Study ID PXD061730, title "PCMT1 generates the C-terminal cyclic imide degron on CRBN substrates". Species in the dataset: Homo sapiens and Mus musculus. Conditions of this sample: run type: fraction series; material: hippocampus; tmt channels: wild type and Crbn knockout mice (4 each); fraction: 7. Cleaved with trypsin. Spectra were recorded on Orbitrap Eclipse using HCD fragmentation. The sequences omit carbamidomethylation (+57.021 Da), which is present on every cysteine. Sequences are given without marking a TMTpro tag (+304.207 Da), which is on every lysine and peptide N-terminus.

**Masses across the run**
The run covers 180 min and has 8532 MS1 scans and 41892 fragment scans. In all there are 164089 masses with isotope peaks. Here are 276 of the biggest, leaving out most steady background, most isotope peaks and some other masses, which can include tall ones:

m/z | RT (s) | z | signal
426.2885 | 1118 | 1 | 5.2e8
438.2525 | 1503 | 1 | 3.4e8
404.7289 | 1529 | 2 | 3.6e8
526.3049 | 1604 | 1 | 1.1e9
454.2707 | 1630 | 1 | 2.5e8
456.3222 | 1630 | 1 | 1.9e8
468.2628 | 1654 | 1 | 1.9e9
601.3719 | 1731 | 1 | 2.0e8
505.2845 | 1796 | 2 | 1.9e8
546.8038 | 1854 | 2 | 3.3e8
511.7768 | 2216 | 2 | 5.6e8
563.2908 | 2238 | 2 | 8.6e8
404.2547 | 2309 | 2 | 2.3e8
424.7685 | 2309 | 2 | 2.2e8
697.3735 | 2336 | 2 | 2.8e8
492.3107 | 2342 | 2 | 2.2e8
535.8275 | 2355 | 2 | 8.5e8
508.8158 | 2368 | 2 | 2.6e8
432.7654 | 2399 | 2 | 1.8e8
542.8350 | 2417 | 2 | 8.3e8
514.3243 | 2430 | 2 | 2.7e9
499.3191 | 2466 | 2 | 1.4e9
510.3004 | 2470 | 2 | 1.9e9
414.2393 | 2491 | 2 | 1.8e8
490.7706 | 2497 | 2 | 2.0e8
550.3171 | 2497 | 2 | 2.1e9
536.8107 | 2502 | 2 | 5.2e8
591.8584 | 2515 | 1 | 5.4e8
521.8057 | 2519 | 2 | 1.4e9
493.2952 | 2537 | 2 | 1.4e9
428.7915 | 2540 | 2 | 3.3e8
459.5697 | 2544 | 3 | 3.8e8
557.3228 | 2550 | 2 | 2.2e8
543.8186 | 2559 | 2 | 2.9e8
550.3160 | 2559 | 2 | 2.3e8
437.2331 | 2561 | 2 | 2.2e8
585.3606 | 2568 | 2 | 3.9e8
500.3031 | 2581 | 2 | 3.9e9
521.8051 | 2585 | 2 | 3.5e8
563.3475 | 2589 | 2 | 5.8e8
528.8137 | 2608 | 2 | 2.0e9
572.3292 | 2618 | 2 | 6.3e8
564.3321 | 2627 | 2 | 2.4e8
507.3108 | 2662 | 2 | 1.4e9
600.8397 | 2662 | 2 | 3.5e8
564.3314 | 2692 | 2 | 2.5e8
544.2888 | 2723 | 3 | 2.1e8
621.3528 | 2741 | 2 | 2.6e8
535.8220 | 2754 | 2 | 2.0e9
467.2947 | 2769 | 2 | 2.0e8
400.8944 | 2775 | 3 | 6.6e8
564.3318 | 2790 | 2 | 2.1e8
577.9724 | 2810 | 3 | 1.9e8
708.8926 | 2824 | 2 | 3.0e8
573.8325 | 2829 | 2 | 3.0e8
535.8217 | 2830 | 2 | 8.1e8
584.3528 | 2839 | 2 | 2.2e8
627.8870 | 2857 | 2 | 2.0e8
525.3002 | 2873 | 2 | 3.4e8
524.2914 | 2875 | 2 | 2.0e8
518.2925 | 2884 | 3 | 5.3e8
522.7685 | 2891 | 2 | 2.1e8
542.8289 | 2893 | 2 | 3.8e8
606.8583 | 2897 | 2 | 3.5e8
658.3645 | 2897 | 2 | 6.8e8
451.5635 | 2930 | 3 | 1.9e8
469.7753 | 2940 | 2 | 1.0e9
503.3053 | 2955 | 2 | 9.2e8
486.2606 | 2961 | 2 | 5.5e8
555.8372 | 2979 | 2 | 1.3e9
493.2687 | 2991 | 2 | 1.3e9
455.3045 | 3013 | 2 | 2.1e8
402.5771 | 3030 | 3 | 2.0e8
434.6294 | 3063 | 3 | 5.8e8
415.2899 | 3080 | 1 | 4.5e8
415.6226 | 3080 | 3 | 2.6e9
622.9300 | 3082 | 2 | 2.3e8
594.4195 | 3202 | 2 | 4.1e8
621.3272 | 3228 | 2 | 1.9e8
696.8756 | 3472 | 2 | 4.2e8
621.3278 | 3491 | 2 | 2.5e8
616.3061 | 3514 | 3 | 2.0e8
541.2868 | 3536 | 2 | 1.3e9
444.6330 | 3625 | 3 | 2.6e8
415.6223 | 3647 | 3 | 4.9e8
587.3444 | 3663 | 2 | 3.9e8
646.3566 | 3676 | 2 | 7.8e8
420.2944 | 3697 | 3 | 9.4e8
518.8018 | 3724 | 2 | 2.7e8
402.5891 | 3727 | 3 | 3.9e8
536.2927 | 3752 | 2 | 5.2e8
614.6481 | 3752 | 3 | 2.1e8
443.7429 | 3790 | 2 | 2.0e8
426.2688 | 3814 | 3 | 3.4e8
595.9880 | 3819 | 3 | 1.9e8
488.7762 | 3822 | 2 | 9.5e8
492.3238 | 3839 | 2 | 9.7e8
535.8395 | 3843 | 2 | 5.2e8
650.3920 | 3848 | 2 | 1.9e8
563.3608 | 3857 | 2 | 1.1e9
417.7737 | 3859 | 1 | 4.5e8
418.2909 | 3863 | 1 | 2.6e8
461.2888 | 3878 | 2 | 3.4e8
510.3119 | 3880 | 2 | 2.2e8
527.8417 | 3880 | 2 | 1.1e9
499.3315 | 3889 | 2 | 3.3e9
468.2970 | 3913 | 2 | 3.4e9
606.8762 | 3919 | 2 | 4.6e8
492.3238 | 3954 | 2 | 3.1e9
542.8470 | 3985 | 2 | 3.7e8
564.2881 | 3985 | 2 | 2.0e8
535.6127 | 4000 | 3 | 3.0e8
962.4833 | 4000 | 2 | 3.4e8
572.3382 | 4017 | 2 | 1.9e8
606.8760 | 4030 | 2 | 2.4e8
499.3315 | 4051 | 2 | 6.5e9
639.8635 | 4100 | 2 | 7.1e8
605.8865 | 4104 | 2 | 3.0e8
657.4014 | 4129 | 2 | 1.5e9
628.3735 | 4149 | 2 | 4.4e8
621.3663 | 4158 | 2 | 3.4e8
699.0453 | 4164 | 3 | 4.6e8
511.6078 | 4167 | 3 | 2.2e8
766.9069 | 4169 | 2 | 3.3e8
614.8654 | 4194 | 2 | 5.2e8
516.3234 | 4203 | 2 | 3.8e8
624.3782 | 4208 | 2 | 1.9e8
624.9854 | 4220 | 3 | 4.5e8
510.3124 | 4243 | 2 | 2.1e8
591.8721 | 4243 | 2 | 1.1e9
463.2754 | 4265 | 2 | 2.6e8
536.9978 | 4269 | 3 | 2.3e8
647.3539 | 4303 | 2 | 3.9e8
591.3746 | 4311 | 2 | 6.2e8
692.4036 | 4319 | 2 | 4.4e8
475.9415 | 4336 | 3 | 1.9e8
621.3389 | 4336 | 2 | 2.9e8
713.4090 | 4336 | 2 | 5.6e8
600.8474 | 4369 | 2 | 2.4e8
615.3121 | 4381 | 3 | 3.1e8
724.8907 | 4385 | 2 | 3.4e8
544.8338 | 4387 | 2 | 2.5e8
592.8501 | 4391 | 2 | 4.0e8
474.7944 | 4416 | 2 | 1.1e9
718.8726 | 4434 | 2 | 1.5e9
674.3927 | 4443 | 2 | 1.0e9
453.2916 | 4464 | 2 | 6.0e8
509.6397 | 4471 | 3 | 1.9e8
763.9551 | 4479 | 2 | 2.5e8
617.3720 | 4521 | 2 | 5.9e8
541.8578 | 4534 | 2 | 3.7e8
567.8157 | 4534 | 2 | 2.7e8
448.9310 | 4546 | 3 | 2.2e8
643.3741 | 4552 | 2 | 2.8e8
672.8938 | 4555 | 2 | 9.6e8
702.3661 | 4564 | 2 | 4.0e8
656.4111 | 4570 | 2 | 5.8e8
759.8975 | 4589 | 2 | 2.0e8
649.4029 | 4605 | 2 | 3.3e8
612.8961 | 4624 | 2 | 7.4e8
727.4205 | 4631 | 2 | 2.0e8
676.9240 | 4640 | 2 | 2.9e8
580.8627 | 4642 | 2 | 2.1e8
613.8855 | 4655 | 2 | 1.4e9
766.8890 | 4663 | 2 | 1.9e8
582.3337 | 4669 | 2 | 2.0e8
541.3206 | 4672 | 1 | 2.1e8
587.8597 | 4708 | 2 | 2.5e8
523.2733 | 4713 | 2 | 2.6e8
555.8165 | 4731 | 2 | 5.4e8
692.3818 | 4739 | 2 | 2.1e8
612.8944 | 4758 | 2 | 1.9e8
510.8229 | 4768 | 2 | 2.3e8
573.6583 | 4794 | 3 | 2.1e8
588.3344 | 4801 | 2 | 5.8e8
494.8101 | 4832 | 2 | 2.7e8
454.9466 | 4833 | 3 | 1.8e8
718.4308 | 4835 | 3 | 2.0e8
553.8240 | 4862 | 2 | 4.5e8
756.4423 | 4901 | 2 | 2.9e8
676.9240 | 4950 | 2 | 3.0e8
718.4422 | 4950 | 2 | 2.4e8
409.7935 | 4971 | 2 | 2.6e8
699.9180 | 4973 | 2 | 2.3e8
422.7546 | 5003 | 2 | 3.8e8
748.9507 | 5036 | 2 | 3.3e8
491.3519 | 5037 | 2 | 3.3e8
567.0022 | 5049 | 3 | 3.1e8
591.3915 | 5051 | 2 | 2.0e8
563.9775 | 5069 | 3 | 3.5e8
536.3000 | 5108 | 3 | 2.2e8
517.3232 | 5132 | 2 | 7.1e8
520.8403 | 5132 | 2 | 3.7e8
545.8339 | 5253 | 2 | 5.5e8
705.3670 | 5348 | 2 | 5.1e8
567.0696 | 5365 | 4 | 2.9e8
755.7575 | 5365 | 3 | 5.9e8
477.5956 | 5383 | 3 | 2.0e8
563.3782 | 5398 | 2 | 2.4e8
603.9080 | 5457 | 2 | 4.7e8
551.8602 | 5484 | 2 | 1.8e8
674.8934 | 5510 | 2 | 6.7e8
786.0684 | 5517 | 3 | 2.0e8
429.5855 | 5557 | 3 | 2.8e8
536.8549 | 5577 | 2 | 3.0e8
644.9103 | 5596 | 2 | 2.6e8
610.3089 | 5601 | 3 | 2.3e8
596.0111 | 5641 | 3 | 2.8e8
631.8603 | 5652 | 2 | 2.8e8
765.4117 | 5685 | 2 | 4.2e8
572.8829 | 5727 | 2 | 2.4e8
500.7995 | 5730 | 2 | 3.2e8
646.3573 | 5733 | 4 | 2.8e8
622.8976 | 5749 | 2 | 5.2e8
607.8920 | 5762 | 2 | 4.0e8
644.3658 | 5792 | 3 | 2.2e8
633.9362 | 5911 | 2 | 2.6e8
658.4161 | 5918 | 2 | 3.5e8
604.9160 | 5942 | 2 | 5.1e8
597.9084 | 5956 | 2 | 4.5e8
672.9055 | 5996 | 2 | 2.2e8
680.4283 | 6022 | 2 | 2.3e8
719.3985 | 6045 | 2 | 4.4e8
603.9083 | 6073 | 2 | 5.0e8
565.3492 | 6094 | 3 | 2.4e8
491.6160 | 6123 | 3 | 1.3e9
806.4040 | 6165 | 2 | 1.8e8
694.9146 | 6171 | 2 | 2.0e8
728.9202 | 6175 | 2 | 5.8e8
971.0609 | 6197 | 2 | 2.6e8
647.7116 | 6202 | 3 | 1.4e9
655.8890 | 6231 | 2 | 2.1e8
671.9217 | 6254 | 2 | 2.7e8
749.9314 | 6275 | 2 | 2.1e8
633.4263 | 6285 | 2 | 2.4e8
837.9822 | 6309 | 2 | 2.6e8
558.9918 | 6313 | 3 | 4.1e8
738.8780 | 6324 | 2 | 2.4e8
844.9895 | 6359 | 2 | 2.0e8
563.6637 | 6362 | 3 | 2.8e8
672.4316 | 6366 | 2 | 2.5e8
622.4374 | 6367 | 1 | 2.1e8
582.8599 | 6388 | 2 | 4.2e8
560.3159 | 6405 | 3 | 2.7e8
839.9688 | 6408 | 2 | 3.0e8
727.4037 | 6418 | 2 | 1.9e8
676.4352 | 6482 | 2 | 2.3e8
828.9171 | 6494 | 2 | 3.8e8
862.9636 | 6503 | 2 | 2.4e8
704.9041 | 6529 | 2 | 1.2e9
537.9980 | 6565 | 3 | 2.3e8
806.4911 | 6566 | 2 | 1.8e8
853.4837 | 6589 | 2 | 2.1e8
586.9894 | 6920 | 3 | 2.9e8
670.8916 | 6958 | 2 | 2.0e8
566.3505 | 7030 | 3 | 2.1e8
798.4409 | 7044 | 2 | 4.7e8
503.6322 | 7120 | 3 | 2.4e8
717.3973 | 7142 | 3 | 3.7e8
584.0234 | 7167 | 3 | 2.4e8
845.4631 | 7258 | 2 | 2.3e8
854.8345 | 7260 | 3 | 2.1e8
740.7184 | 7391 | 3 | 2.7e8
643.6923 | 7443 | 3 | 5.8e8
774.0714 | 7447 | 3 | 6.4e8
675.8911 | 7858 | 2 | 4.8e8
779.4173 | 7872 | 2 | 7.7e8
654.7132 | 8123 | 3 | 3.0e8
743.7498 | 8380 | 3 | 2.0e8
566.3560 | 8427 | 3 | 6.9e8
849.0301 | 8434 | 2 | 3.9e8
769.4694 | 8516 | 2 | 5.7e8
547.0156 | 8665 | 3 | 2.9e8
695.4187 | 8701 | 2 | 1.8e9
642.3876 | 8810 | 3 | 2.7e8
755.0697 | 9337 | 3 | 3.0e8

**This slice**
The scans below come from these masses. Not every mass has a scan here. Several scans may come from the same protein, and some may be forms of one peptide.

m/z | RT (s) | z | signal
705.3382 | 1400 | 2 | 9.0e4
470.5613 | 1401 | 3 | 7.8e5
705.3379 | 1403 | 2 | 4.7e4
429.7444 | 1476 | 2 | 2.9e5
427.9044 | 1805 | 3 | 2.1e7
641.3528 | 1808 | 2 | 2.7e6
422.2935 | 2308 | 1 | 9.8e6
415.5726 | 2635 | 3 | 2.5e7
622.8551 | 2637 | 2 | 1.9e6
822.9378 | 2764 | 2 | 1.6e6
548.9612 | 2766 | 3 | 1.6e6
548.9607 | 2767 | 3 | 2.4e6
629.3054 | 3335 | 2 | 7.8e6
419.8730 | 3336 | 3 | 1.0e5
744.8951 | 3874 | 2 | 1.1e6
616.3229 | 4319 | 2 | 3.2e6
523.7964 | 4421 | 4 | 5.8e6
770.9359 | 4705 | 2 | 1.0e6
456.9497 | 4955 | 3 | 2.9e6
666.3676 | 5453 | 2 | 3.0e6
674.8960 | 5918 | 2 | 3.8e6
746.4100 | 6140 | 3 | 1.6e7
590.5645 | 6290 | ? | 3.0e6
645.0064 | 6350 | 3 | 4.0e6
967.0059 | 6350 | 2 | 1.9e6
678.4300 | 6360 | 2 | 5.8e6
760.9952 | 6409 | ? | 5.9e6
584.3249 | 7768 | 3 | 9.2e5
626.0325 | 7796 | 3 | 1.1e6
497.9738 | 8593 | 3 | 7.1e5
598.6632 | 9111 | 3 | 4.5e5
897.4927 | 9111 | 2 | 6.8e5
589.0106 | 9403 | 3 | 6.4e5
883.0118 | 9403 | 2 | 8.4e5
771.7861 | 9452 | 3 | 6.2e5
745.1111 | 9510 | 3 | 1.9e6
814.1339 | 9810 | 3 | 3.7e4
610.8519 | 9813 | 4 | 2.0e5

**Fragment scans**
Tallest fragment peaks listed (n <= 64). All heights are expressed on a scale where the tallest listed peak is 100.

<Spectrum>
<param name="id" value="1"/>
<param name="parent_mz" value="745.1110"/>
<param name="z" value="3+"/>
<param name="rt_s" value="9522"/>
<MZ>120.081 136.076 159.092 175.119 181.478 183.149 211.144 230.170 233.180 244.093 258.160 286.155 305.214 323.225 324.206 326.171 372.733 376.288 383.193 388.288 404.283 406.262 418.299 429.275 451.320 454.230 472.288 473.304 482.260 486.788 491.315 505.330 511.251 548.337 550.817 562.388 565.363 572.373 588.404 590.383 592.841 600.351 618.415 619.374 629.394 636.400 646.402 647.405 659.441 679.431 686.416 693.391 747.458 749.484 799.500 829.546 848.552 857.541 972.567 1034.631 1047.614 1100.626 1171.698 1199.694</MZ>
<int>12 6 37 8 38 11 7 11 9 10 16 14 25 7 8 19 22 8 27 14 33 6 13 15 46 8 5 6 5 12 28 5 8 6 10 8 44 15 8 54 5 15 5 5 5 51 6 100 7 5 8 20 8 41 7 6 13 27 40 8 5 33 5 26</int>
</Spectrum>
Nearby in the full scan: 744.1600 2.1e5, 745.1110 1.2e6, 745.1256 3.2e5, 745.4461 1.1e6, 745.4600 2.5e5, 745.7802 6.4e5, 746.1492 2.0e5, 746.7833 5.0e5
Matched peaks: 451.320: y1 | 565.363: y2 | 636.400: y3 | 749.484: y4 | 848.552: y5 | 1034.631: y6 | 404.283: b1 | 491.315: b2 | 590.383: b3 | 647.405: b4 | 857.541: b6 | 972.567: b7 | 1100.626: b8 | 1199.694: b9 | 548.337: y2-NH3 | 619.374: y3-NH3 | 473.304: b2-H2O | 572.373: b3-H2O | 629.394: b4-H2O | 376.288: a1 | 562.388: a3 | 829.546: a6 | 1171.698: a9 | 183.149: internal-PL-CO | 211.144: internal-PL | 244.093: internal-DQ | 258.160: internal-VW-CO | 286.155: internal-VW | 326.171: internal-PLD | 383.193: internal-GPLD | 454.230: internal-PLDQ | 159.092: imm W | 305.214: tag ion
Matches: {"VSVGPLDQVWVIANK": 0.99}
Protein: Tectonin beta-propeller repeat-containing protein 1 (Tecpr1, Q80VP0)

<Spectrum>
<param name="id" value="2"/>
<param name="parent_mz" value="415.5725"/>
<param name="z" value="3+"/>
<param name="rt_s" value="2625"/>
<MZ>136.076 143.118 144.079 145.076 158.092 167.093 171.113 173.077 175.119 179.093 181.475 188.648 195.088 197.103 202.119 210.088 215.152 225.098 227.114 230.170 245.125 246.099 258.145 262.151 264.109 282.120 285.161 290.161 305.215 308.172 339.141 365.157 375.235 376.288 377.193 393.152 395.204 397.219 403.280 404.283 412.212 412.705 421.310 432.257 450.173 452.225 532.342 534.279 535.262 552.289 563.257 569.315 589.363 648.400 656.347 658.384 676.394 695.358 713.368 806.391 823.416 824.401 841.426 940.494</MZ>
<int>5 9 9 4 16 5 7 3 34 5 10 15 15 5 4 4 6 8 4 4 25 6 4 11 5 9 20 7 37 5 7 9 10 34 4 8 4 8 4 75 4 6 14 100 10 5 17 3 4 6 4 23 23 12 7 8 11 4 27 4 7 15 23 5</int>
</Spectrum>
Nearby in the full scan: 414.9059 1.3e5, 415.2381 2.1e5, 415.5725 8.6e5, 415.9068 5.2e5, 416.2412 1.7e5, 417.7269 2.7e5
Matched peaks: 175.119: y1 | 262.151: y2 | 375.235: y3 | 432.257: y4 | 569.315: y5 | 285.161: y5(2+) | 656.347: y6 | 713.368: y7 | 841.426: y8 | 404.283: b1 | 532.342: b2 | 589.363: b3 | 676.394: b4 | 158.092: y1-NH3 | 245.125: y2-NH3 | 552.289: y5-NH3 | 695.358: y7-H2O | 823.416: y8-H2O | 824.401: y8-NH3 | 412.212: y8-H2O(2+) | 412.705: y8-NH3(2+) | 658.384: b4-H2O | 376.288: a1 | 648.400: a4 | 143.118: internal-GL-CO | 167.093: internal-HG-CO | 171.113: internal-GL | 195.088: internal-HG | 197.103: internal-SH-CO | 225.098: internal-SH | 258.145: internal-GLS | 264.109: internal-GSH-H2O | 282.120: internal-GSH | 308.172: internal-HGL | 339.141: internal-GSHG | 395.204: internal-SHGL | 305.215: tag ion
Matches: {"VQGSHGLSR": 0.99}
Protein: Tectonin beta-propeller repeat-containing protein 1 (Tecpr1, Q80VP0)

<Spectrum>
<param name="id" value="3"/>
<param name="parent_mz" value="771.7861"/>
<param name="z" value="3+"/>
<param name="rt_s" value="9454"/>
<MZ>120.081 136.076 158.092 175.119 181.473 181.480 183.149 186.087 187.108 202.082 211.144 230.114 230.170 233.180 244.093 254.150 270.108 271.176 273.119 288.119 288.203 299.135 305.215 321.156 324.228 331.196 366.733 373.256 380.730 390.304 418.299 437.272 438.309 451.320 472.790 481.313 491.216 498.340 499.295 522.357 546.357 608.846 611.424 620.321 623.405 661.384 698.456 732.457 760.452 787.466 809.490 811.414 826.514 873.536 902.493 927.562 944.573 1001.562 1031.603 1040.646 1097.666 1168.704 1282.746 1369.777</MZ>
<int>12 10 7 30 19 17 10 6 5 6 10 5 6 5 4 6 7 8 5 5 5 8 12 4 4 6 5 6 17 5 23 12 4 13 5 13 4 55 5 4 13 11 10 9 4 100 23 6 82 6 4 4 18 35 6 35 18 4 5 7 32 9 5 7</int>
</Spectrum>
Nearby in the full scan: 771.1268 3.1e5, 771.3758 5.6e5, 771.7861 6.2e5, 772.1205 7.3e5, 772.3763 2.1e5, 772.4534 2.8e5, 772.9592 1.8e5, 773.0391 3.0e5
Matched peaks: 175.119: y1 | 288.203: y2 | 498.340: y4 | 611.424: y5 | 698.456: y6 | 826.514: y7 | 927.562: y8 | 1040.646: y9 | 1097.666: y10 | 1168.704: y11 | 1282.746: y12 | 1369.777: y13 | 418.299: b1 | 546.357: b2 | 661.384: b3 | 760.452: b4 | 873.536: b5 | 944.573: b6 | 1031.603: b7 | 158.092: y1-NH3 | 271.176: y2-NH3 | 481.313: y4-NH3 | 809.490: y7-NH3 | 390.304: a1 | 732.457: a4 | 183.149: internal-IP-CO | 186.087: internal-NA | 202.082: internal-SN | 211.144: internal-IP | 230.114: internal-TQ | 244.093: internal-QD | 273.119: internal-ASN | 324.228: internal-IPI | 305.215: tag ion
Matches: {"LQDVLASNAGLTQSIPILR": 0.99}
Protein: Proline-rich coiled-coil 2B (Prrc2b, F8WHT3)

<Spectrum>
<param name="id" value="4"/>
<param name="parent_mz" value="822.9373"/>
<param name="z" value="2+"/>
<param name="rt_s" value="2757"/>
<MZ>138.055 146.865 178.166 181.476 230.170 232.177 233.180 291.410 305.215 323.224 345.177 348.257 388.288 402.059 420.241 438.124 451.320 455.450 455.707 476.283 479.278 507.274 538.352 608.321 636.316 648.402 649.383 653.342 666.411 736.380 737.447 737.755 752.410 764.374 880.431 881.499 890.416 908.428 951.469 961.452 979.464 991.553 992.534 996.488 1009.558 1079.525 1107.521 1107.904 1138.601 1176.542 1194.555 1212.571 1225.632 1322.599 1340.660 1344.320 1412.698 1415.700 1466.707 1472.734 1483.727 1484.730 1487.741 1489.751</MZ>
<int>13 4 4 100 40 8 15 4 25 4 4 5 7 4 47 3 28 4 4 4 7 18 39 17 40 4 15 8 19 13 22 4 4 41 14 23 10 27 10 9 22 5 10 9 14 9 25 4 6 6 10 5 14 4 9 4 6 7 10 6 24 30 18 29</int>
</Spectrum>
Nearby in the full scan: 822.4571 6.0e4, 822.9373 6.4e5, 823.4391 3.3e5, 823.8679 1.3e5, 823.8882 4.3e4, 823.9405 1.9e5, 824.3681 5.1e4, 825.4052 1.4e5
Matched peaks: 451.320: y1 | 538.352: y2 | 666.411: y3 | 737.447: y4 | 881.499: y6 | 1009.558: y7 | 1138.601: y8 | 1225.632: y9 | 420.241: b1 | 507.274: b2 | 636.316: b3 | 764.374: b4 | 908.428: b6 | 979.464: b7 | 1107.521: b8 | 1194.555: b9 | 648.402: y3-H2O | 649.383: y3-NH3 | 991.553: y7-H2O | 992.534: y7-NH3 | 890.416: b6-H2O | 961.452: b7-H2O | 1176.542: b9-H2O | 479.278: a2 | 608.321: a3 | 736.380: a4 | 880.431: a6 | 951.469: a7 | 1079.525: a8 | 305.215: tag ion
Matches: {"DSEQGSAQSK": 0.99}
Protein: Proline-rich coiled-coil 2B (Prrc2b, F8WHT3)

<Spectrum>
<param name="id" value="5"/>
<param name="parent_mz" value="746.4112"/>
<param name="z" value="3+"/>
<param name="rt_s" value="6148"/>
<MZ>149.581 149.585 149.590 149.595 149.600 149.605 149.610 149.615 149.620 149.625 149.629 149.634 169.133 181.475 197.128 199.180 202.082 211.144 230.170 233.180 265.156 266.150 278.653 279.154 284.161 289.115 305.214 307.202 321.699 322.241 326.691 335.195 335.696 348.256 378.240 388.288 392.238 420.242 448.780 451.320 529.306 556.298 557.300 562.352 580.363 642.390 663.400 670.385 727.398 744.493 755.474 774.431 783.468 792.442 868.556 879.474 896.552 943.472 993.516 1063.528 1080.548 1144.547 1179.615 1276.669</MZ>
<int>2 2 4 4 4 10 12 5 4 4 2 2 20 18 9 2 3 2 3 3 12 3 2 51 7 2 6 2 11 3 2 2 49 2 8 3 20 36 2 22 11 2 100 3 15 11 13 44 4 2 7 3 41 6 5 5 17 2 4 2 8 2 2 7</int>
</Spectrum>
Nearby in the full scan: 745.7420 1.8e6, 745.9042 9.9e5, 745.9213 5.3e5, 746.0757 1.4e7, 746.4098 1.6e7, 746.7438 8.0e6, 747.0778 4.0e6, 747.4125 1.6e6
Matched peaks: none
Matches: unknown
A peptide near this m/z would explain some peaks: DHLLIPVSNSEM(ox)EK, charge 3, m/z 746.08; its peaks: 451.320: y1 | 557.300: b2 | 580.363: y2 | 670.385: b3 | 727.398: y3 | 783.468: b4 | 896.552: b5 | 943.472: y5 | 1144.547: y7

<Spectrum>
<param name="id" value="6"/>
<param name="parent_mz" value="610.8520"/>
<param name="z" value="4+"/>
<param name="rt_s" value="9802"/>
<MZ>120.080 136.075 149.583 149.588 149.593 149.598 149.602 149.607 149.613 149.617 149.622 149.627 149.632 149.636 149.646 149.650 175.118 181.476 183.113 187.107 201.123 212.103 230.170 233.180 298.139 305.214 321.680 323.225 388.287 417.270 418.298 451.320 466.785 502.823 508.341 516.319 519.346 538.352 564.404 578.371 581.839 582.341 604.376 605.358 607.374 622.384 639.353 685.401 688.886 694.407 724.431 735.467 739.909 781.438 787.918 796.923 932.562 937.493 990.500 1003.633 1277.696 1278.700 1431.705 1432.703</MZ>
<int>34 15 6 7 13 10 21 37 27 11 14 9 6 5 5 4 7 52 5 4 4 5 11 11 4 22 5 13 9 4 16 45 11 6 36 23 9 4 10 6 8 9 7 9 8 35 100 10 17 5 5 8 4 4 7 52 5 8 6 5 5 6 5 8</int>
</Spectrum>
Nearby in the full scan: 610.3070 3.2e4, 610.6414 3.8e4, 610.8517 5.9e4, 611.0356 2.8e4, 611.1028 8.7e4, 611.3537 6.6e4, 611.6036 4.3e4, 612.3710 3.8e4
Matched peaks: 451.320: y1 | 508.341: y2 | 622.384: y3 | 735.467: y4 | 932.562: b6 | 466.785: b6(2+) | 516.319: b7(2+) | 581.839: b8(2+) | 1277.696: b9 | 639.353: b9(2+) | 688.886: b10(2+) | 796.923: b12(2+) | 604.376: y3-H2O | 605.358: y3-NH3 | 781.438: y12-H2O(2+) | 787.918: b12-H2O(2+) | 183.113: internal-VT-H2O | 201.123: internal-VT | 120.080: imm F | 305.214: tag ion | 582.341: b8(2+) 13C | 1278.700: b9 13C
Matches: {"RPFGVAVMDVTDIINGK": 0.99}
Protein: Dedicator of cytokinesis protein 1 (Dock1, Q8BUR4)

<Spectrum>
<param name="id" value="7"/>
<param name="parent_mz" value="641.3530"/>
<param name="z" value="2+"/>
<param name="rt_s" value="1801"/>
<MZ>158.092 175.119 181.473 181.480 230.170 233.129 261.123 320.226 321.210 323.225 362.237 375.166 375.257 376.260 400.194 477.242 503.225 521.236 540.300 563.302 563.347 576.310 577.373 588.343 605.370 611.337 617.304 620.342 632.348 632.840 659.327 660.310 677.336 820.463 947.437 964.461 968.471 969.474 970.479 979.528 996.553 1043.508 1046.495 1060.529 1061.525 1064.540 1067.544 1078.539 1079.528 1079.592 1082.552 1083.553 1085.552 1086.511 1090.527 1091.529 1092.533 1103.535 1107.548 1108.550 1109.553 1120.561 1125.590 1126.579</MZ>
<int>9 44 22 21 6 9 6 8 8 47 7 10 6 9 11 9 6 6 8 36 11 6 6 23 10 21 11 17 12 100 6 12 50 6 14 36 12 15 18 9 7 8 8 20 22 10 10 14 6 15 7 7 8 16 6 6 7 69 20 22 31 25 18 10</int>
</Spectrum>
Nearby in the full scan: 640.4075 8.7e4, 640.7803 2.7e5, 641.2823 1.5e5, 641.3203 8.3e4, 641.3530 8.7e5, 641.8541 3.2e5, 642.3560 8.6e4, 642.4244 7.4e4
Matched peaks: 175.119: y1 | 677.336: y5 | 362.237: b1 | 605.370: b3 | 979.528: b6 | 158.092: y1-NH3 | 400.194: y3-NH3 | 660.310: y5-NH3 | 588.343: b3-NH3 | 577.373: a3 | 632.348: precursor-H2O(2+) | 632.840: precursor-NH3(2+) | 375.166: internal-PYN | 503.225: internal-PYNQ
Matches: {"GSRPYNQR": 0.90}
Protein: Plasmolipin (Pllp, Q9DCU2)

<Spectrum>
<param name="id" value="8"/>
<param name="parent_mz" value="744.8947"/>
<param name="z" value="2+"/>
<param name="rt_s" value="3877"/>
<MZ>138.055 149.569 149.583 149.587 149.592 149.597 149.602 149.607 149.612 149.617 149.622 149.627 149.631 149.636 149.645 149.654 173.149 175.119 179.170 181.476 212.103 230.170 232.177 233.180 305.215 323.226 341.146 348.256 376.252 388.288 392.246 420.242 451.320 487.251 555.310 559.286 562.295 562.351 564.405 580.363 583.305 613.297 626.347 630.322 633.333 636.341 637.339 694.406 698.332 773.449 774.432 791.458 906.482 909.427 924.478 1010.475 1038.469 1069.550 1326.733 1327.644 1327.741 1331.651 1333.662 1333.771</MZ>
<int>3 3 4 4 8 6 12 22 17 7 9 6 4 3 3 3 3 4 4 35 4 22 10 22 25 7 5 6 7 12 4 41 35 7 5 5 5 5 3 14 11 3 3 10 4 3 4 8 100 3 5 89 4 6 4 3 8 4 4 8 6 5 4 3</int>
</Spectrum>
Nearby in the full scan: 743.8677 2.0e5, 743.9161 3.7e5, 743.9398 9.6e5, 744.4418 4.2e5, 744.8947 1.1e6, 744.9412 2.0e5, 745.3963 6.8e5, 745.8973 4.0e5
Matched peaks: 451.320: y1 | 580.363: y2 | 694.406: y3 | 791.458: y4 | 906.482: y5 | 1069.550: y6 | 420.242: b1 | 583.305: b2 | 698.332: b3 | 909.427: b5 | 1038.469: b6 | 562.351: y2-H2O | 773.449: y4-H2O | 774.432: y4-NH3 | 392.246: a1 | 555.310: a2 | 1010.475: a6 | 212.103: internal-PN | 341.146: internal-PNE | 305.215: tag ion
Matches: {"DYDPNEK": 0.99}
Protein: Vesicle-associated membrane protein-associated protein A (Vapa, Q9WV55) (or a close relative)

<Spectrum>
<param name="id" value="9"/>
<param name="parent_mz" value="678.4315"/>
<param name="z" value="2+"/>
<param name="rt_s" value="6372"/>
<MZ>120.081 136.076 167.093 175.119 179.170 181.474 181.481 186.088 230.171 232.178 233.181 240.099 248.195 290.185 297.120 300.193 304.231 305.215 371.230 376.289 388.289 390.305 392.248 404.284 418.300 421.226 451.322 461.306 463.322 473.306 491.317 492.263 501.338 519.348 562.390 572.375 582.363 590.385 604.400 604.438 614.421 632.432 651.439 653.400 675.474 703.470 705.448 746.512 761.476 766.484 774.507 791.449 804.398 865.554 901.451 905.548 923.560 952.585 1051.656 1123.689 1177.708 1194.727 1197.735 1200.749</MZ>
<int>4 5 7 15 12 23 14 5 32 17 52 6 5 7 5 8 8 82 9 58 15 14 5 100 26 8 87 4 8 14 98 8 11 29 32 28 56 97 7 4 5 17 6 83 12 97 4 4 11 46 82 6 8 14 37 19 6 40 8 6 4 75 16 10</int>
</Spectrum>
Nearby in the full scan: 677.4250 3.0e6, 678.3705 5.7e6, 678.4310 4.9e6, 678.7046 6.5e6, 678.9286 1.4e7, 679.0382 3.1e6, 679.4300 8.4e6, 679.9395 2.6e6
Matched peaks: 451.322: y1 | 582.363: y2 | 653.400: y3 | 766.484: y4 | 865.554: y5 | 952.585: y6 | 404.284: b1 | 491.317: b2 | 590.385: b3 | 703.470: b4 | 774.507: b5 | 905.548: b6 | 473.306: b2-H2O | 572.375: b3-H2O | 376.289: a1 | 463.322: a2 | 562.390: a3 | 675.474: a4 | 746.512: a5 | 300.193: internal-SVI | 371.230: internal-SVIA | 305.215: tag ion
Matches: {"VSVIAMK": 0.99}
Protein: Tenascin (Tnc, Q80YX1)

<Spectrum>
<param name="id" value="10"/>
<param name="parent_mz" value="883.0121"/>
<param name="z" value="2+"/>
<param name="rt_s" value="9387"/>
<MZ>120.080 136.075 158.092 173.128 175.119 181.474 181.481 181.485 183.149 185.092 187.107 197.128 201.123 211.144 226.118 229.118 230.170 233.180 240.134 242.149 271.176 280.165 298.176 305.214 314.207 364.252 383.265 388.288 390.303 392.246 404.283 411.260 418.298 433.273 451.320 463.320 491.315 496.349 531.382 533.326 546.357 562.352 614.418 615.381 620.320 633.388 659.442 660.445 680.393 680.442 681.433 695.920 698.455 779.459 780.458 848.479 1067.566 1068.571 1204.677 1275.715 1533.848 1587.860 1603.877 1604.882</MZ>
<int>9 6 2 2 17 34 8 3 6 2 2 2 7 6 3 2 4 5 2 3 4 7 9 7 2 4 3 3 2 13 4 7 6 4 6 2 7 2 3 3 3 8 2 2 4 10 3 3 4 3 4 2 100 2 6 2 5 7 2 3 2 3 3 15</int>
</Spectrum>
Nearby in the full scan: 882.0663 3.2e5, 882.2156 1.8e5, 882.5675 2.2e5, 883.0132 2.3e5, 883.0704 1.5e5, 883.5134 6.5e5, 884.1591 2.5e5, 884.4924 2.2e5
Matched peaks: 175.119: y1 | 698.455: y6 | 392.246: b1 | 491.315: b2 | 562.352: b3 | 633.388: b4 | 780.458: b5 | 1067.566: b8 | 158.092: y1-NH3 | 271.176: y2-NH3 | 680.442: y6-H2O | 681.433: y6-NH3 | 615.381: b4-H2O | 364.252: a1 | 463.320: a2 | 173.128: internal-LS-CO | 183.149: internal-PL-CO | 201.123: internal-LS | 211.144: internal-PL | 242.149: internal-VAA | 280.165: internal-PLS-H2O | 298.176: internal-PLS | 314.207: internal-LSL | 411.260: internal-PLSL | 120.080: imm F | 305.214: tag ion | 1068.571: b8 13C
Matches: {"SVAAFTADPLSLLR": 0.99}
Protein: Arf-GAP with Rho-GAP domain, ANK repeat and PH domain-containing protein 1 (Arap1, Q4LDD4)

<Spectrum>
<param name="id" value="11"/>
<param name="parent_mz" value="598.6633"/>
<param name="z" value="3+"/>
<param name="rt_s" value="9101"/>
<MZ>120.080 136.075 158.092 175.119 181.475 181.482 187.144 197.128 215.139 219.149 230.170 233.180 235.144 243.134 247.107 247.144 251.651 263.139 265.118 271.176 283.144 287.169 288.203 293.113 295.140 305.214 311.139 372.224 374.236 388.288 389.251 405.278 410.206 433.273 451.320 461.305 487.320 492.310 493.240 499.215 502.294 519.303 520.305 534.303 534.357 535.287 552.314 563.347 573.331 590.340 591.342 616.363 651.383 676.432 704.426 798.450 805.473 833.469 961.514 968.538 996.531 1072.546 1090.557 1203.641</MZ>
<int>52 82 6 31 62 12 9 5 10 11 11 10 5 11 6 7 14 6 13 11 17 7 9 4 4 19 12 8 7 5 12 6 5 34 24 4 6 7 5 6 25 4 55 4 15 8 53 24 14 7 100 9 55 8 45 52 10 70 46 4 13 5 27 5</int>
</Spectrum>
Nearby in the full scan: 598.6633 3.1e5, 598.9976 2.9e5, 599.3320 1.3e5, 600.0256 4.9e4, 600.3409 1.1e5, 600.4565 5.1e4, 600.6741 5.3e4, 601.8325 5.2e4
Matched peaks: 175.119: y1 | 288.203: y2 | 389.251: y3 | 552.314: y4 | 651.383: y5 | 798.450: y6 | 961.514: y7 | 1090.557: y8 | 1203.641: y9 | 433.273: b1 | 520.305: b2 | 591.342: b3 | 704.426: b4 | 833.469: b5 | 996.531: b6 | 158.092: y1-NH3 | 271.176: y2-NH3 | 372.224: y3-NH3 | 534.303: y4-H2O | 535.287: y4-NH3 | 1072.546: y8-H2O | 502.294: b2-H2O | 573.331: b3-H2O | 405.278: a1 | 492.310: a2 | 563.347: a3 | 676.432: a4 | 805.473: a5 | 968.538: a6 | 187.144: internal-TI-CO | 197.128: internal-TI-H2O | 215.139: internal-TI | 219.149: internal-FV-CO | 235.144: internal-VY-CO | 243.134: internal-LE | 247.107: internal-YT-H2O | 247.144: internal-FV | 263.139: internal-VY | 265.118: internal-YT | 283.144: internal-YF-CO | 293.113: internal-EY | 311.139: internal-YF | 410.206: internal-YFV | 120.080: imm F | 136.075: imm Y | 305.214: tag ion
Matches: {"QSALEYFVYTIR": 0.99}
Protein: Opioid growth factor receptor-like protein 1 (Ogfrl1, Q8VE52)

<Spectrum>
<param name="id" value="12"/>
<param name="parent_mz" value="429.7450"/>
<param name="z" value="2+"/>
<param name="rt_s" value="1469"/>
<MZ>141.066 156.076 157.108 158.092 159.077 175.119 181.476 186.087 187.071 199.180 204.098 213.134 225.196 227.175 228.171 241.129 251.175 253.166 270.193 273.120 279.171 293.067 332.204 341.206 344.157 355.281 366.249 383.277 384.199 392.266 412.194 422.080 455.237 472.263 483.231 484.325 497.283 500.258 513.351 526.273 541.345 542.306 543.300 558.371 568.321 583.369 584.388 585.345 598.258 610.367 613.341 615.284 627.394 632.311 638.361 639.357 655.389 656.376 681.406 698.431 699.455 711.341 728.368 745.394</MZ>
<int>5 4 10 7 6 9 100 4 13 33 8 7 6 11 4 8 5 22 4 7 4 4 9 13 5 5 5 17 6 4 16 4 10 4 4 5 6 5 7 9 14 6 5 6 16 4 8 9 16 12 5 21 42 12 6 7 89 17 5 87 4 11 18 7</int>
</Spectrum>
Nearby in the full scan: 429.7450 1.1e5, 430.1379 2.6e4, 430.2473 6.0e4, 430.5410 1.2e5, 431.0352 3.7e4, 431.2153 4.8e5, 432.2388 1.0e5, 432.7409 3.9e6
Matched peaks: none
Matches: no peptide assigned

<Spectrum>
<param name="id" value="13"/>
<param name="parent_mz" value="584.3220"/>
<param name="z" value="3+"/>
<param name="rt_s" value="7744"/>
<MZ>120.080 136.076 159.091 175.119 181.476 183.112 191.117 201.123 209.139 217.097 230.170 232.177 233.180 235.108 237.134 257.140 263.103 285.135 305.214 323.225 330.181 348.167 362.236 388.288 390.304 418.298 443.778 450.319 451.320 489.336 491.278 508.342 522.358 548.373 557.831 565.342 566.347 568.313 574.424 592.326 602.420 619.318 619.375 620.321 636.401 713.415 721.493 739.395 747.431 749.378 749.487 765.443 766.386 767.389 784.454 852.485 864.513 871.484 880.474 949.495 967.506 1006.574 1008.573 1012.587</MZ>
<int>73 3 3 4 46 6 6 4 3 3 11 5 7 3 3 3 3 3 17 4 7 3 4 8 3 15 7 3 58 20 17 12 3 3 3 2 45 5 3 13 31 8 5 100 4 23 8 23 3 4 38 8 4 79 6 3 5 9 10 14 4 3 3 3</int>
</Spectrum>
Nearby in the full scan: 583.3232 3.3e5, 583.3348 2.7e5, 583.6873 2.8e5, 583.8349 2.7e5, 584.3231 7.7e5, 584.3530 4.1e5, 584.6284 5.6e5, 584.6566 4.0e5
Matched peaks: 451.320: y1 | 566.347: y2 | 713.415: y3 | 784.454: y4 | 871.484: y5 | 362.236: b1 | 491.278: b2 | 620.321: b3 | 767.389: b4 | 880.474: b5 | 967.506: b6 | 749.378: b4-H2O | 949.495: b6-H2O | 592.326: a3 | 739.395: a4 | 852.485: a5 | 183.112: internal-LS-H2O | 201.123: internal-LS | 235.108: internal-FD-CO | 263.103: internal-FD | 120.080: imm F | 305.214: tag ion
Matches: {"GEEFLSAFDK": 0.99}
Protein: Proline-rich coiled-coil 2B (Prrc2b, F8WHT3)

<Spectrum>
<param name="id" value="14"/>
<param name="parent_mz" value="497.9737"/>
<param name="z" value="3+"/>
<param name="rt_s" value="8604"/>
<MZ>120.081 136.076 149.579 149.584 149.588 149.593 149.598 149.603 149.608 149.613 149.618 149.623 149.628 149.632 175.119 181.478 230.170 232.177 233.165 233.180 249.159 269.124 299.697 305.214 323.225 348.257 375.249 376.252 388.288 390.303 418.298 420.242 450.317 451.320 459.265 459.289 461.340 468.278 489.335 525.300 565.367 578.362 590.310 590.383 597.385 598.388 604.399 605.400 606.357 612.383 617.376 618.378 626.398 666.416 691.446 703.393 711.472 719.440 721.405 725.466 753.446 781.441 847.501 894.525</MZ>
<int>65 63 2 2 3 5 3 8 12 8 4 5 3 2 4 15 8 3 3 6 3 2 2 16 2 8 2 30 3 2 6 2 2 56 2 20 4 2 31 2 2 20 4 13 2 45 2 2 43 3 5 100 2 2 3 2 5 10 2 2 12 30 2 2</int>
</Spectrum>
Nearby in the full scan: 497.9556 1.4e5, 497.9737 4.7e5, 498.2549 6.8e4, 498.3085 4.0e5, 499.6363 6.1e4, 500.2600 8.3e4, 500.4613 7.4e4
Matched peaks: 451.320: y1 | 598.388: y2 | 299.697: y2(2+) | 711.472: y3 | 376.252: b1 | 489.335: b2 | 618.378: b3 | 781.441: b4 | 894.525: b5 | 348.257: a1 | 461.340: a2 | 590.383: a3 | 753.446: a4 | 120.081: imm F | 136.076: imm Y | 305.214: tag ion
Matches: {"ALEYIFK": 0.60, "ALEYLFK": 0.35}
These differ only by I and L, which have the same mass.
Protein: Dedicator of cytokinesis protein 1 (Dock1, Q8BUR4) (or a close relative)

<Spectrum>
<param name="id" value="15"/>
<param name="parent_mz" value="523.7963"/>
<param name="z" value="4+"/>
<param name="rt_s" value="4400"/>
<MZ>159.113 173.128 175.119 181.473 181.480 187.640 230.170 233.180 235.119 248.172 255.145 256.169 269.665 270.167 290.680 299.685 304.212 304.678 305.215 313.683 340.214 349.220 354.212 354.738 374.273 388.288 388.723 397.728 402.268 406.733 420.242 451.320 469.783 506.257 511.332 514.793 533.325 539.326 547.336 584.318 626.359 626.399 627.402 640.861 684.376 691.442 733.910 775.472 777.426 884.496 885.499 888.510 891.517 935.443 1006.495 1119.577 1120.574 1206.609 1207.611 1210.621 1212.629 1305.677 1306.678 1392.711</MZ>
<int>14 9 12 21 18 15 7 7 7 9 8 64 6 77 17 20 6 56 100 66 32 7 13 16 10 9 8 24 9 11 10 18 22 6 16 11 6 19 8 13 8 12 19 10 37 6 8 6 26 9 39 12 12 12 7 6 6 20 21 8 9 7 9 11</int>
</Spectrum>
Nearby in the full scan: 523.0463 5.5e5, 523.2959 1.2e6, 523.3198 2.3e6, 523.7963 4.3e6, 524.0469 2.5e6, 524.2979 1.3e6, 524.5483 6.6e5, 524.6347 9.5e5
Matched peaks: 451.320: y1 | 304.212: y2(2+) | 354.738: y3(2+) | 469.783: y5(2+) | 584.318: y7(2+) | 640.861: y8(2+) | 684.376: y9(2+) | 733.910: y10(2+) | 777.426: y11(2+) | 402.268: b1 | 539.326: b2 | 270.167: b2(2+) | 626.359: b3 | 313.683: b3(2+) | 406.733: b5(2+) | 691.442: y3-NH3 | 304.678: b3-H2O(2+) | 354.212: b4-H2O(2+) | 397.728: b5-H2O(2+) | 374.273: a1 | 511.332: a2 | 305.215: tag ion
Matches: {"PHSVSLNDTETRK": 0.99}
Protein: Vesicle-associated membrane protein-associated protein A (Vapa, Q9WV55)

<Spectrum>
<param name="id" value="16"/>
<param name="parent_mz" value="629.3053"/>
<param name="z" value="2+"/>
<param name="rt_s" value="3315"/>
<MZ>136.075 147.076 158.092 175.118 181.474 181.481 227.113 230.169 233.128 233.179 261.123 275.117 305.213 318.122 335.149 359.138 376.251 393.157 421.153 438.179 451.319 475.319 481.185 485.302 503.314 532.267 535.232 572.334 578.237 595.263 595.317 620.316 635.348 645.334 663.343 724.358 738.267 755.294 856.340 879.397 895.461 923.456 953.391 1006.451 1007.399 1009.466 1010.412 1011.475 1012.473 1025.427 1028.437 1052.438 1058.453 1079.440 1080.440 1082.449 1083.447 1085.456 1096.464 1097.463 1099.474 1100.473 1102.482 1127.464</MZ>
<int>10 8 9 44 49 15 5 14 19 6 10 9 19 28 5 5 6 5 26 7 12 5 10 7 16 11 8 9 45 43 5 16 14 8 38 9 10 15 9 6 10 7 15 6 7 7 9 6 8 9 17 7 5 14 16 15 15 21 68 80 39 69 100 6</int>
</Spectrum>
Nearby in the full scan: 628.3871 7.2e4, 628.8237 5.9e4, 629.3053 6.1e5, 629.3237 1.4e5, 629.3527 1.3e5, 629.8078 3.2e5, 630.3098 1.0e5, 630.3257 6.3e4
Matched peaks: 175.118: y1 | 335.149: y2 | 595.263: y4 | 755.294: y5 | 856.340: y6 | 503.314: b2 | 663.343: b3 | 923.456: b5 | 158.092: y1-NH3 | 318.122: y2-NH3 | 481.185: y3-NH3 | 578.237: y4-NH3 | 738.267: y5-NH3 | 485.302: b2-H2O | 645.334: b3-H2O | 475.319: a2 | 635.348: a3 | 895.461: a5 | 359.138: internal-TCP | 421.153: internal-CPY | 136.075: imm Y | 305.213: tag ion
Matches: {"PTCPYCR": 0.98}
Protein: Glutaredoxin-1 (Glrx, Q9QUH0)

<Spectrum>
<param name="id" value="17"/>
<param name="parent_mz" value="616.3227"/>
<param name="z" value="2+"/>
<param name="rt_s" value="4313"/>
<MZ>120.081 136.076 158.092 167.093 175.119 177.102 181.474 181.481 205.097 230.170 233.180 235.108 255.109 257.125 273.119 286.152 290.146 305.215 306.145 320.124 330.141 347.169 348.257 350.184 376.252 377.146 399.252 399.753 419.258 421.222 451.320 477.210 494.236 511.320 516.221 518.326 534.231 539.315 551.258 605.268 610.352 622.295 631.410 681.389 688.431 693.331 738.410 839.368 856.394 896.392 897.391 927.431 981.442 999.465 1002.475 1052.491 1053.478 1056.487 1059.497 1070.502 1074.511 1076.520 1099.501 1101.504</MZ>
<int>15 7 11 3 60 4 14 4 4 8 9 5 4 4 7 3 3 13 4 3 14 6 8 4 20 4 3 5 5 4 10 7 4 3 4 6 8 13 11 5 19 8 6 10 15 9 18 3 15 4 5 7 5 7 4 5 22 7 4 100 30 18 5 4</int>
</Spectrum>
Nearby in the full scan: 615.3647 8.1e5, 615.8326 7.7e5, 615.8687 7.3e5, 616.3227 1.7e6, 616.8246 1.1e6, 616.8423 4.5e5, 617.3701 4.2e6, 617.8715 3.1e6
Matched peaks: 175.119: y1 | 290.146: y2 | 347.169: y3 | 494.236: y4 | 551.258: y5 | 622.295: y6 | 693.331: y7 | 856.394: y8 | 376.252: b1 | 539.315: b2 | 610.352: b3 | 681.389: b4 | 738.410: b5 | 158.092: y1-NH3 | 273.119: y2-NH3 | 330.141: y3-NH3 | 477.210: y4-NH3 | 534.231: y5-NH3 | 605.268: y6-NH3 | 839.368: y8-NH3 | 348.257: a1 | 511.320: a2 | 177.102: internal-GF-CO | 205.097: internal-GF | 235.108: internal-YA | 306.145: internal-YAA | 320.124: internal-FGD | 377.146: internal-GFGD | 120.081: imm F | 136.076: imm Y | 305.215: tag ion
Matches: {"AYAAGFGDR": 0.99}
Protein: Tenascin (Tnc, Q80YX1)

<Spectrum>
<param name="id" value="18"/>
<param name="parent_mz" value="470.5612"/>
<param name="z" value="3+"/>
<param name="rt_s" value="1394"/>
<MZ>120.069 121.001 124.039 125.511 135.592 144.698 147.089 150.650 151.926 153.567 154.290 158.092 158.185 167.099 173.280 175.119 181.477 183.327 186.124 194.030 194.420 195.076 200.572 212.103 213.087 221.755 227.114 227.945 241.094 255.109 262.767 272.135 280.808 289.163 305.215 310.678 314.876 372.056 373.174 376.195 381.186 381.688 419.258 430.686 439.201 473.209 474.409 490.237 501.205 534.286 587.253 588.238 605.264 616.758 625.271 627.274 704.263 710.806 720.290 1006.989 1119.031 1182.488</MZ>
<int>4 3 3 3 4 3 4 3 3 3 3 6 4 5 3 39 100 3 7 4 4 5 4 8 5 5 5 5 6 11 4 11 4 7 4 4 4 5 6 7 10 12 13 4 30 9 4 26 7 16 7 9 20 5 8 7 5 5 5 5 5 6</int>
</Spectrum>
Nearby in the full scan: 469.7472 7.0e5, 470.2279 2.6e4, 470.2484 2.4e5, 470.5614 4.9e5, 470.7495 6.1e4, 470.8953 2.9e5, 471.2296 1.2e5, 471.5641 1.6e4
Matched peaks: 175.119: y1 | 289.163: y2 | 376.195: y3 | 490.237: y4 | 605.264: y5 | 381.186: y6(2+) | 419.258: b1 | 534.286: b2 | 158.092: y1-NH3 | 272.135: y2-NH3 | 473.209: y4-NH3 | 587.253: y5-H2O | 588.238: y5-NH3 | 501.205: internal-DRDN | 305.215: tag ion
Matches: {"NDDRDNSNR": 0.99}
Protein: SR-related and CTD-associated factor 4 (Scaf4, Q7TSH6)

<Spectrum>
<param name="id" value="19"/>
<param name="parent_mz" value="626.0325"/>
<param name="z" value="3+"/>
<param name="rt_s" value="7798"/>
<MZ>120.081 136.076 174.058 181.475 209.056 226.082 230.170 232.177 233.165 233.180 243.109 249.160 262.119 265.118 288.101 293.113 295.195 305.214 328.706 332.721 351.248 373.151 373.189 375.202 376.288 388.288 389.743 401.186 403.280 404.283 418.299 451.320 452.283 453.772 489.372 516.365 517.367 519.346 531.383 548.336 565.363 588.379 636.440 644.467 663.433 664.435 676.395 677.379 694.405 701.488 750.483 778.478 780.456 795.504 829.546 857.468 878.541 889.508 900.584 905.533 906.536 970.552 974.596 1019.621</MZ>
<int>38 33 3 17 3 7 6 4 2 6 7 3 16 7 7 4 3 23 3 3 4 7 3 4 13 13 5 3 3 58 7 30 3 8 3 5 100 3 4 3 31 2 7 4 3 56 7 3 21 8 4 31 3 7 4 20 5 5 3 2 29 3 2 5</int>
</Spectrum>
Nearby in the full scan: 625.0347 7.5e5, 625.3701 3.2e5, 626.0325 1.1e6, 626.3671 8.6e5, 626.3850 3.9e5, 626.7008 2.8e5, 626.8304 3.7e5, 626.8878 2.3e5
Matched peaks: 451.320: y1 | 565.363: y2 | 694.405: y3 | 857.468: y4 | 970.552: y5 | 404.283: b1 | 517.367: b2 | 664.435: b3 | 778.478: b4 | 906.536: b5 | 1019.621: b6 | 548.336: y2-NH3 | 676.395: y3-H2O | 677.379: y3-NH3 | 889.508: b5-NH3 | 376.288: a1 | 489.372: a2 | 636.440: a3 | 750.483: a4 | 878.541: a5 | 243.109: internal-NQ | 262.119: internal-FN | 265.118: internal-YE-CO | 293.113: internal-YE | 375.202: internal-LFN | 120.081: imm F | 136.076: imm Y | 305.214: tag ion
Matches: {"VLFNQLYENK": 0.99}
Protein: Dedicator of cytokinesis protein 1 (Dock1, Q8BUR4)

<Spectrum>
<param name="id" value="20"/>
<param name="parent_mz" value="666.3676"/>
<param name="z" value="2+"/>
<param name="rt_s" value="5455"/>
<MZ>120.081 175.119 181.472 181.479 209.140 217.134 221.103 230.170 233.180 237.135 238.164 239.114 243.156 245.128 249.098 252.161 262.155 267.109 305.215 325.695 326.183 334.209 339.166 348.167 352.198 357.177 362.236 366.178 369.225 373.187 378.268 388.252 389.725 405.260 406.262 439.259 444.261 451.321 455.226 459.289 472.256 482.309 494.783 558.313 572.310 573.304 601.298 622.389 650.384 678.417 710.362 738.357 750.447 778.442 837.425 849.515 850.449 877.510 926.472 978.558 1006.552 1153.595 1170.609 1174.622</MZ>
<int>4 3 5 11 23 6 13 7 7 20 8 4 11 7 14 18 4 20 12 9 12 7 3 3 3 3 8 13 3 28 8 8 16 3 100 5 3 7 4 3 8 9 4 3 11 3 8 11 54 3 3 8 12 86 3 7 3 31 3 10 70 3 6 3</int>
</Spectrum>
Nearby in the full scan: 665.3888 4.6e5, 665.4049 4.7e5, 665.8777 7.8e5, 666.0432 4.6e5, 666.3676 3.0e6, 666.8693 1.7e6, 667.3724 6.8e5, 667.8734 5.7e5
Matched peaks: 326.183: y3 | 455.226: y4 | 926.472: y8 | 406.262: b1 | 650.384: b3 | 778.442: b4 | 877.510: b5 | 1006.552: b6 | 572.310: b7(2+) | 378.268: a1 | 622.389: a3 | 750.447: a4 | 849.515: a5 | 978.558: a6 | 209.140: internal-HV-CO | 217.134: internal-PF-CO | 237.135: internal-HV | 239.114: internal-EH-CO | 245.128: internal-PF | 249.098: internal-EH-H2O | 267.109: internal-EH | 339.166: internal-QVE-H2O | 348.167: internal-VEH-H2O | 357.177: internal-QVE | 366.178: internal-VEH | 373.187: internal-PFQ | 472.256: internal-PFQV | 601.298: internal-PFQVE | 738.357: internal-PFQVEH | 120.081: imm F | 305.215: tag ion
Matches: {"TPFQVEHVA": 0.99}
Protein: m7GpppX diphosphatase (Dcps, Q9DAR7)

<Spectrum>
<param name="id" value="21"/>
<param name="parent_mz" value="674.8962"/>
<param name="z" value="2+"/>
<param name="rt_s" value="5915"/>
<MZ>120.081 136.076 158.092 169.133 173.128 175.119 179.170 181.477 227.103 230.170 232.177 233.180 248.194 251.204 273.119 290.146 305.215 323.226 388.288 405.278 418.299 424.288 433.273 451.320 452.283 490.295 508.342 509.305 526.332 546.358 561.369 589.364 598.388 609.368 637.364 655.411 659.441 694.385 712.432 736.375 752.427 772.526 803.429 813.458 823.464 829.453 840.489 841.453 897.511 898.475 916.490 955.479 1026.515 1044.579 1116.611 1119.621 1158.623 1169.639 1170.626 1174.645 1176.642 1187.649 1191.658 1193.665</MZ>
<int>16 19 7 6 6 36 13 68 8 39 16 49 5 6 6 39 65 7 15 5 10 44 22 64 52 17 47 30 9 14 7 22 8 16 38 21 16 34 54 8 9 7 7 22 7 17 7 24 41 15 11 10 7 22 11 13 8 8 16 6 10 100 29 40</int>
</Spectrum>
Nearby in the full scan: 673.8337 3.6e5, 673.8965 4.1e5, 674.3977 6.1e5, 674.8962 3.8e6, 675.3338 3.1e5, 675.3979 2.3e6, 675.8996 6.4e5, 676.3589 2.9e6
Matched peaks: 451.320: y1 | 508.342: y2 | 655.411: y3 | 712.432: y4 | 840.489: y5 | 897.511: y6 | 452.283: b1 | 509.305: b2 | 637.364: b3 | 694.385: b4 | 841.453: b5 | 898.475: b6 | 823.464: y5-NH3 | 424.288: a1 | 609.368: a3 | 813.458: a5 | 120.081: imm F | 305.215: tag ion
Matches: {"FGQGFGK": 0.99}
Protein: STING ER exit protein (Steep1, Q8VDP2)

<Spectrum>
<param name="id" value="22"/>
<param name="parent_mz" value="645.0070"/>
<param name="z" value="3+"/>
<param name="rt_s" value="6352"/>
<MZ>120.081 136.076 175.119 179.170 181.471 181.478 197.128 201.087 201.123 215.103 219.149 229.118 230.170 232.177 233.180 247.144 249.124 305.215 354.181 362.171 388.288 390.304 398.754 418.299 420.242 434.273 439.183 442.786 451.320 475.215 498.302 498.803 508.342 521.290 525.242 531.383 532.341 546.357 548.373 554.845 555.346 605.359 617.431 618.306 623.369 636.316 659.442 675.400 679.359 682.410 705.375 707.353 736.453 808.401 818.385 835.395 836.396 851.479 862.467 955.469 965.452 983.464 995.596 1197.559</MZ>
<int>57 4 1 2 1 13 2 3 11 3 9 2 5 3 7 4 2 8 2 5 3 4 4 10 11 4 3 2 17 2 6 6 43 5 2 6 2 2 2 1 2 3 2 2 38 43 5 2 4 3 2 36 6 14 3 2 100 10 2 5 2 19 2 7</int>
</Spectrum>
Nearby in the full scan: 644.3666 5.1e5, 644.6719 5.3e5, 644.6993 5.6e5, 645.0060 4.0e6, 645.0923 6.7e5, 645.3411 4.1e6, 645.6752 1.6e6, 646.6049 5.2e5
Matched peaks: 451.320: y1 | 508.342: y2 | 623.369: y3 | 736.453: y4 | 851.479: y5 | 420.242: b1 | 521.290: b2 | 636.316: b3 | 707.353: b4 | 836.396: b5 | 983.464: b6 | 1197.559: b8 | 605.359: y3-H2O | 618.306: b3-H2O | 818.385: b5-H2O | 965.452: b6-H2O | 679.359: a4 | 808.401: a5 | 955.469: a6 | 201.087: internal-AE | 201.123: internal-DI-CO | 215.103: internal-VD | 219.149: internal-FV-CO | 229.118: internal-DI | 247.144: internal-FV | 362.171: internal-FVD | 120.081: imm F | 305.215: tag ion
Matches: {"DTDAEFVDIDGK": 0.99}
Protein: Leucine-rich repeat LGI family member 2 (Lgi2, Q8K4Z0)

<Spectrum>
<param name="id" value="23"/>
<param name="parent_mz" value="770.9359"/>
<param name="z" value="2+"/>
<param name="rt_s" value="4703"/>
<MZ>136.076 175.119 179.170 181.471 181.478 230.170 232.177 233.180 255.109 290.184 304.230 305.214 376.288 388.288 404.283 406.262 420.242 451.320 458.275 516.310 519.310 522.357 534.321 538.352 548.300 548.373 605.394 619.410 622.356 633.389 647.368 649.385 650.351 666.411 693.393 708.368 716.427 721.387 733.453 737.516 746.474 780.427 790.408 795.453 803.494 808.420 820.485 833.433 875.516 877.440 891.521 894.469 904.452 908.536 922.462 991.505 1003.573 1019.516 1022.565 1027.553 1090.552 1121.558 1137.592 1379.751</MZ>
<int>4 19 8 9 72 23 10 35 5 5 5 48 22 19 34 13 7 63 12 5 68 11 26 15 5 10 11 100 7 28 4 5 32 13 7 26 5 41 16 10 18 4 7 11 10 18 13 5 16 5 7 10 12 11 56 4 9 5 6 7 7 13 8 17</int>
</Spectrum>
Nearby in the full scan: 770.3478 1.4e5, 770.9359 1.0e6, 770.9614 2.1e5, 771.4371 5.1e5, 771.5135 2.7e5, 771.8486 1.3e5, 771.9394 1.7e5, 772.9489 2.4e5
Matched peaks: 451.320: y1 | 522.357: y2 | 619.410: y3 | 733.453: y4 | 820.485: y5 | 891.521: y6 | 1022.565: y7 | 1137.592: y8 | 404.283: b1 | 519.310: b2 | 650.351: b3 | 721.387: b4 | 808.420: b5 | 922.462: b6 | 1019.516: b7 | 1090.552: b8 | 716.427: y4-NH3 | 790.408: b5-H2O | 904.452: b6-H2O | 376.288: a1 | 622.356: a3 | 693.393: a4 | 780.427: a5 | 894.469: a6 | 305.214: tag ion
Matches: {"VDMASNPAK": 0.99}
Protein: Tenascin (Tnc, Q80YX1)

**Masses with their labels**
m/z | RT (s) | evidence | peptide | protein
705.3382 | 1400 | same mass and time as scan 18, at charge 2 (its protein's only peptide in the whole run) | NDDRDNSNR | Scaf4 (rests on one peptide)
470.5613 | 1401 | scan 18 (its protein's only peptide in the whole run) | NDDRDNSNR | Scaf4 (rests on one peptide)
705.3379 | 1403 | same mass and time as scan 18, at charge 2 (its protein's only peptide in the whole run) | NDDRDNSNR | Scaf4 (rests on one peptide)
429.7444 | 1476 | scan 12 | no label | -
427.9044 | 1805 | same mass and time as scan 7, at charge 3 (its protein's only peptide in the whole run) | GSRPYNQR | Pllp (rests on one peptide)
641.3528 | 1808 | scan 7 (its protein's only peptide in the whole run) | GSRPYNQR | Pllp (rests on one peptide)
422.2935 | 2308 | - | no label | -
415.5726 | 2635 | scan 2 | VQGSHGLSR | Tecpr1
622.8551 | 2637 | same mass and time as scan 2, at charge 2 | VQGSHGLSR | Tecpr1
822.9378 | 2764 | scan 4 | DSEQGSAQSK | Prrc2b
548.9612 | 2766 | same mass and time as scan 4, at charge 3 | DSEQGSAQSK | Prrc2b
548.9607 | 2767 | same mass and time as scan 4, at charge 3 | DSEQGSAQSK | Prrc2b
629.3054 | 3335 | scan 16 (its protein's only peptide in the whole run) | PTCPYCR | Glrx (rests on one peptide)
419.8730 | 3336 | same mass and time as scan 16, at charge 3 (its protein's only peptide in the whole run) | PTCPYCR | Glrx (rests on one peptide)
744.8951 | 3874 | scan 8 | DYDPNEK | Vapa (or a close relative)
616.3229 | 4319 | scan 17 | AYAAGFGDR | Tnc
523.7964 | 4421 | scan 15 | PHSVSLNDTETRK | Vapa
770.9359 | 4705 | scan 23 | VDMASNPAK | Tnc
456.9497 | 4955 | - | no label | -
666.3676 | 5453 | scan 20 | TPFQVEHVA | Dcps
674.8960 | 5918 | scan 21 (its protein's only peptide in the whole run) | FGQGFGK | Steep1 (rests on one peptide)
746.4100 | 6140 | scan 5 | no label | -
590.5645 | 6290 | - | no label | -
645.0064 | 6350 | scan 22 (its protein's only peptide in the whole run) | DTDAEFVDIDGK | Lgi2 (rests on one peptide)
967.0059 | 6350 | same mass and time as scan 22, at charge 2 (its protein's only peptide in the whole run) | DTDAEFVDIDGK | Lgi2 (rests on one peptide)
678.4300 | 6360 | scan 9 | VSVIAMK | Tnc
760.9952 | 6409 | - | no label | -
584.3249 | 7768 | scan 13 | GEEFLSAFDK | Prrc2b
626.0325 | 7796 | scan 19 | VLFNQLYENK | Dock1
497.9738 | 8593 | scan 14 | ALEYIFK (I or L uncertain) | Dock1 (or a close relative)
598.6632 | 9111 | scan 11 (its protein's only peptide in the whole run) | QSALEYFVYTIR | Ogfrl1 (rests on one peptide)
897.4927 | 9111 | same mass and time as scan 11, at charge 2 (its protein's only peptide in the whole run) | QSALEYFVYTIR | Ogfrl1 (rests on one peptide)
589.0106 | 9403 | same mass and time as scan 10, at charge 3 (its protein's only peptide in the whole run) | SVAAFTADPLSLLR | Arap1 (rests on one peptide)
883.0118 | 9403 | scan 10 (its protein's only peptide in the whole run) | SVAAFTADPLSLLR | Arap1 (rests on one peptide)
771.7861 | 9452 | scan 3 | LQDVLASNAGLTQSIPILR | Prrc2b
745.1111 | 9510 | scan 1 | VSVGPLDQVWVIANK | Tecpr1
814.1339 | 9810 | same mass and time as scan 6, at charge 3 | RPFGVAVMDVTDIINGK | Dock1
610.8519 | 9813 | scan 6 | RPFGVAVMDVTDIINGK | Dock1

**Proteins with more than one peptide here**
- Scans 1 and 2: 2 peptides of Tectonin beta-propeller repeat-containing protein 1 (Tecpr1, Q80VP0). These scans cover residues 1086-1109 of its 1166 residues.
- Scans 3, 4 and 13: 3 peptides of Proline-rich coiled-coil 2B (Prrc2b, F8WHT3). These scans cover residues 818-827, 1728-1737 and 1815-1833 of its 2230 residues.
- Scans 6, 14 and 19: 3 peptides of Dedicator of cytokinesis protein 1 (Dock1, Q8BUR4). These scans cover residues 323-339, 741-747 and 754-763 of its 1865 residues. 1 of the peptides could also come from a close relative.
- Scans 8 and 15: 2 peptides of Vesicle-associated membrane protein-associated protein A (Vapa, Q9WV55). These scans cover residues 84-90 and 162-174 of its 249 residues. 1 of the peptides could also come from a close relative.
- Scans 9, 17 and 23: 3 peptides of Tenascin (Tnc, Q80YX1). These scans cover residues 878-886, 1686-1692 and 1951-1959 of its 2110 residues.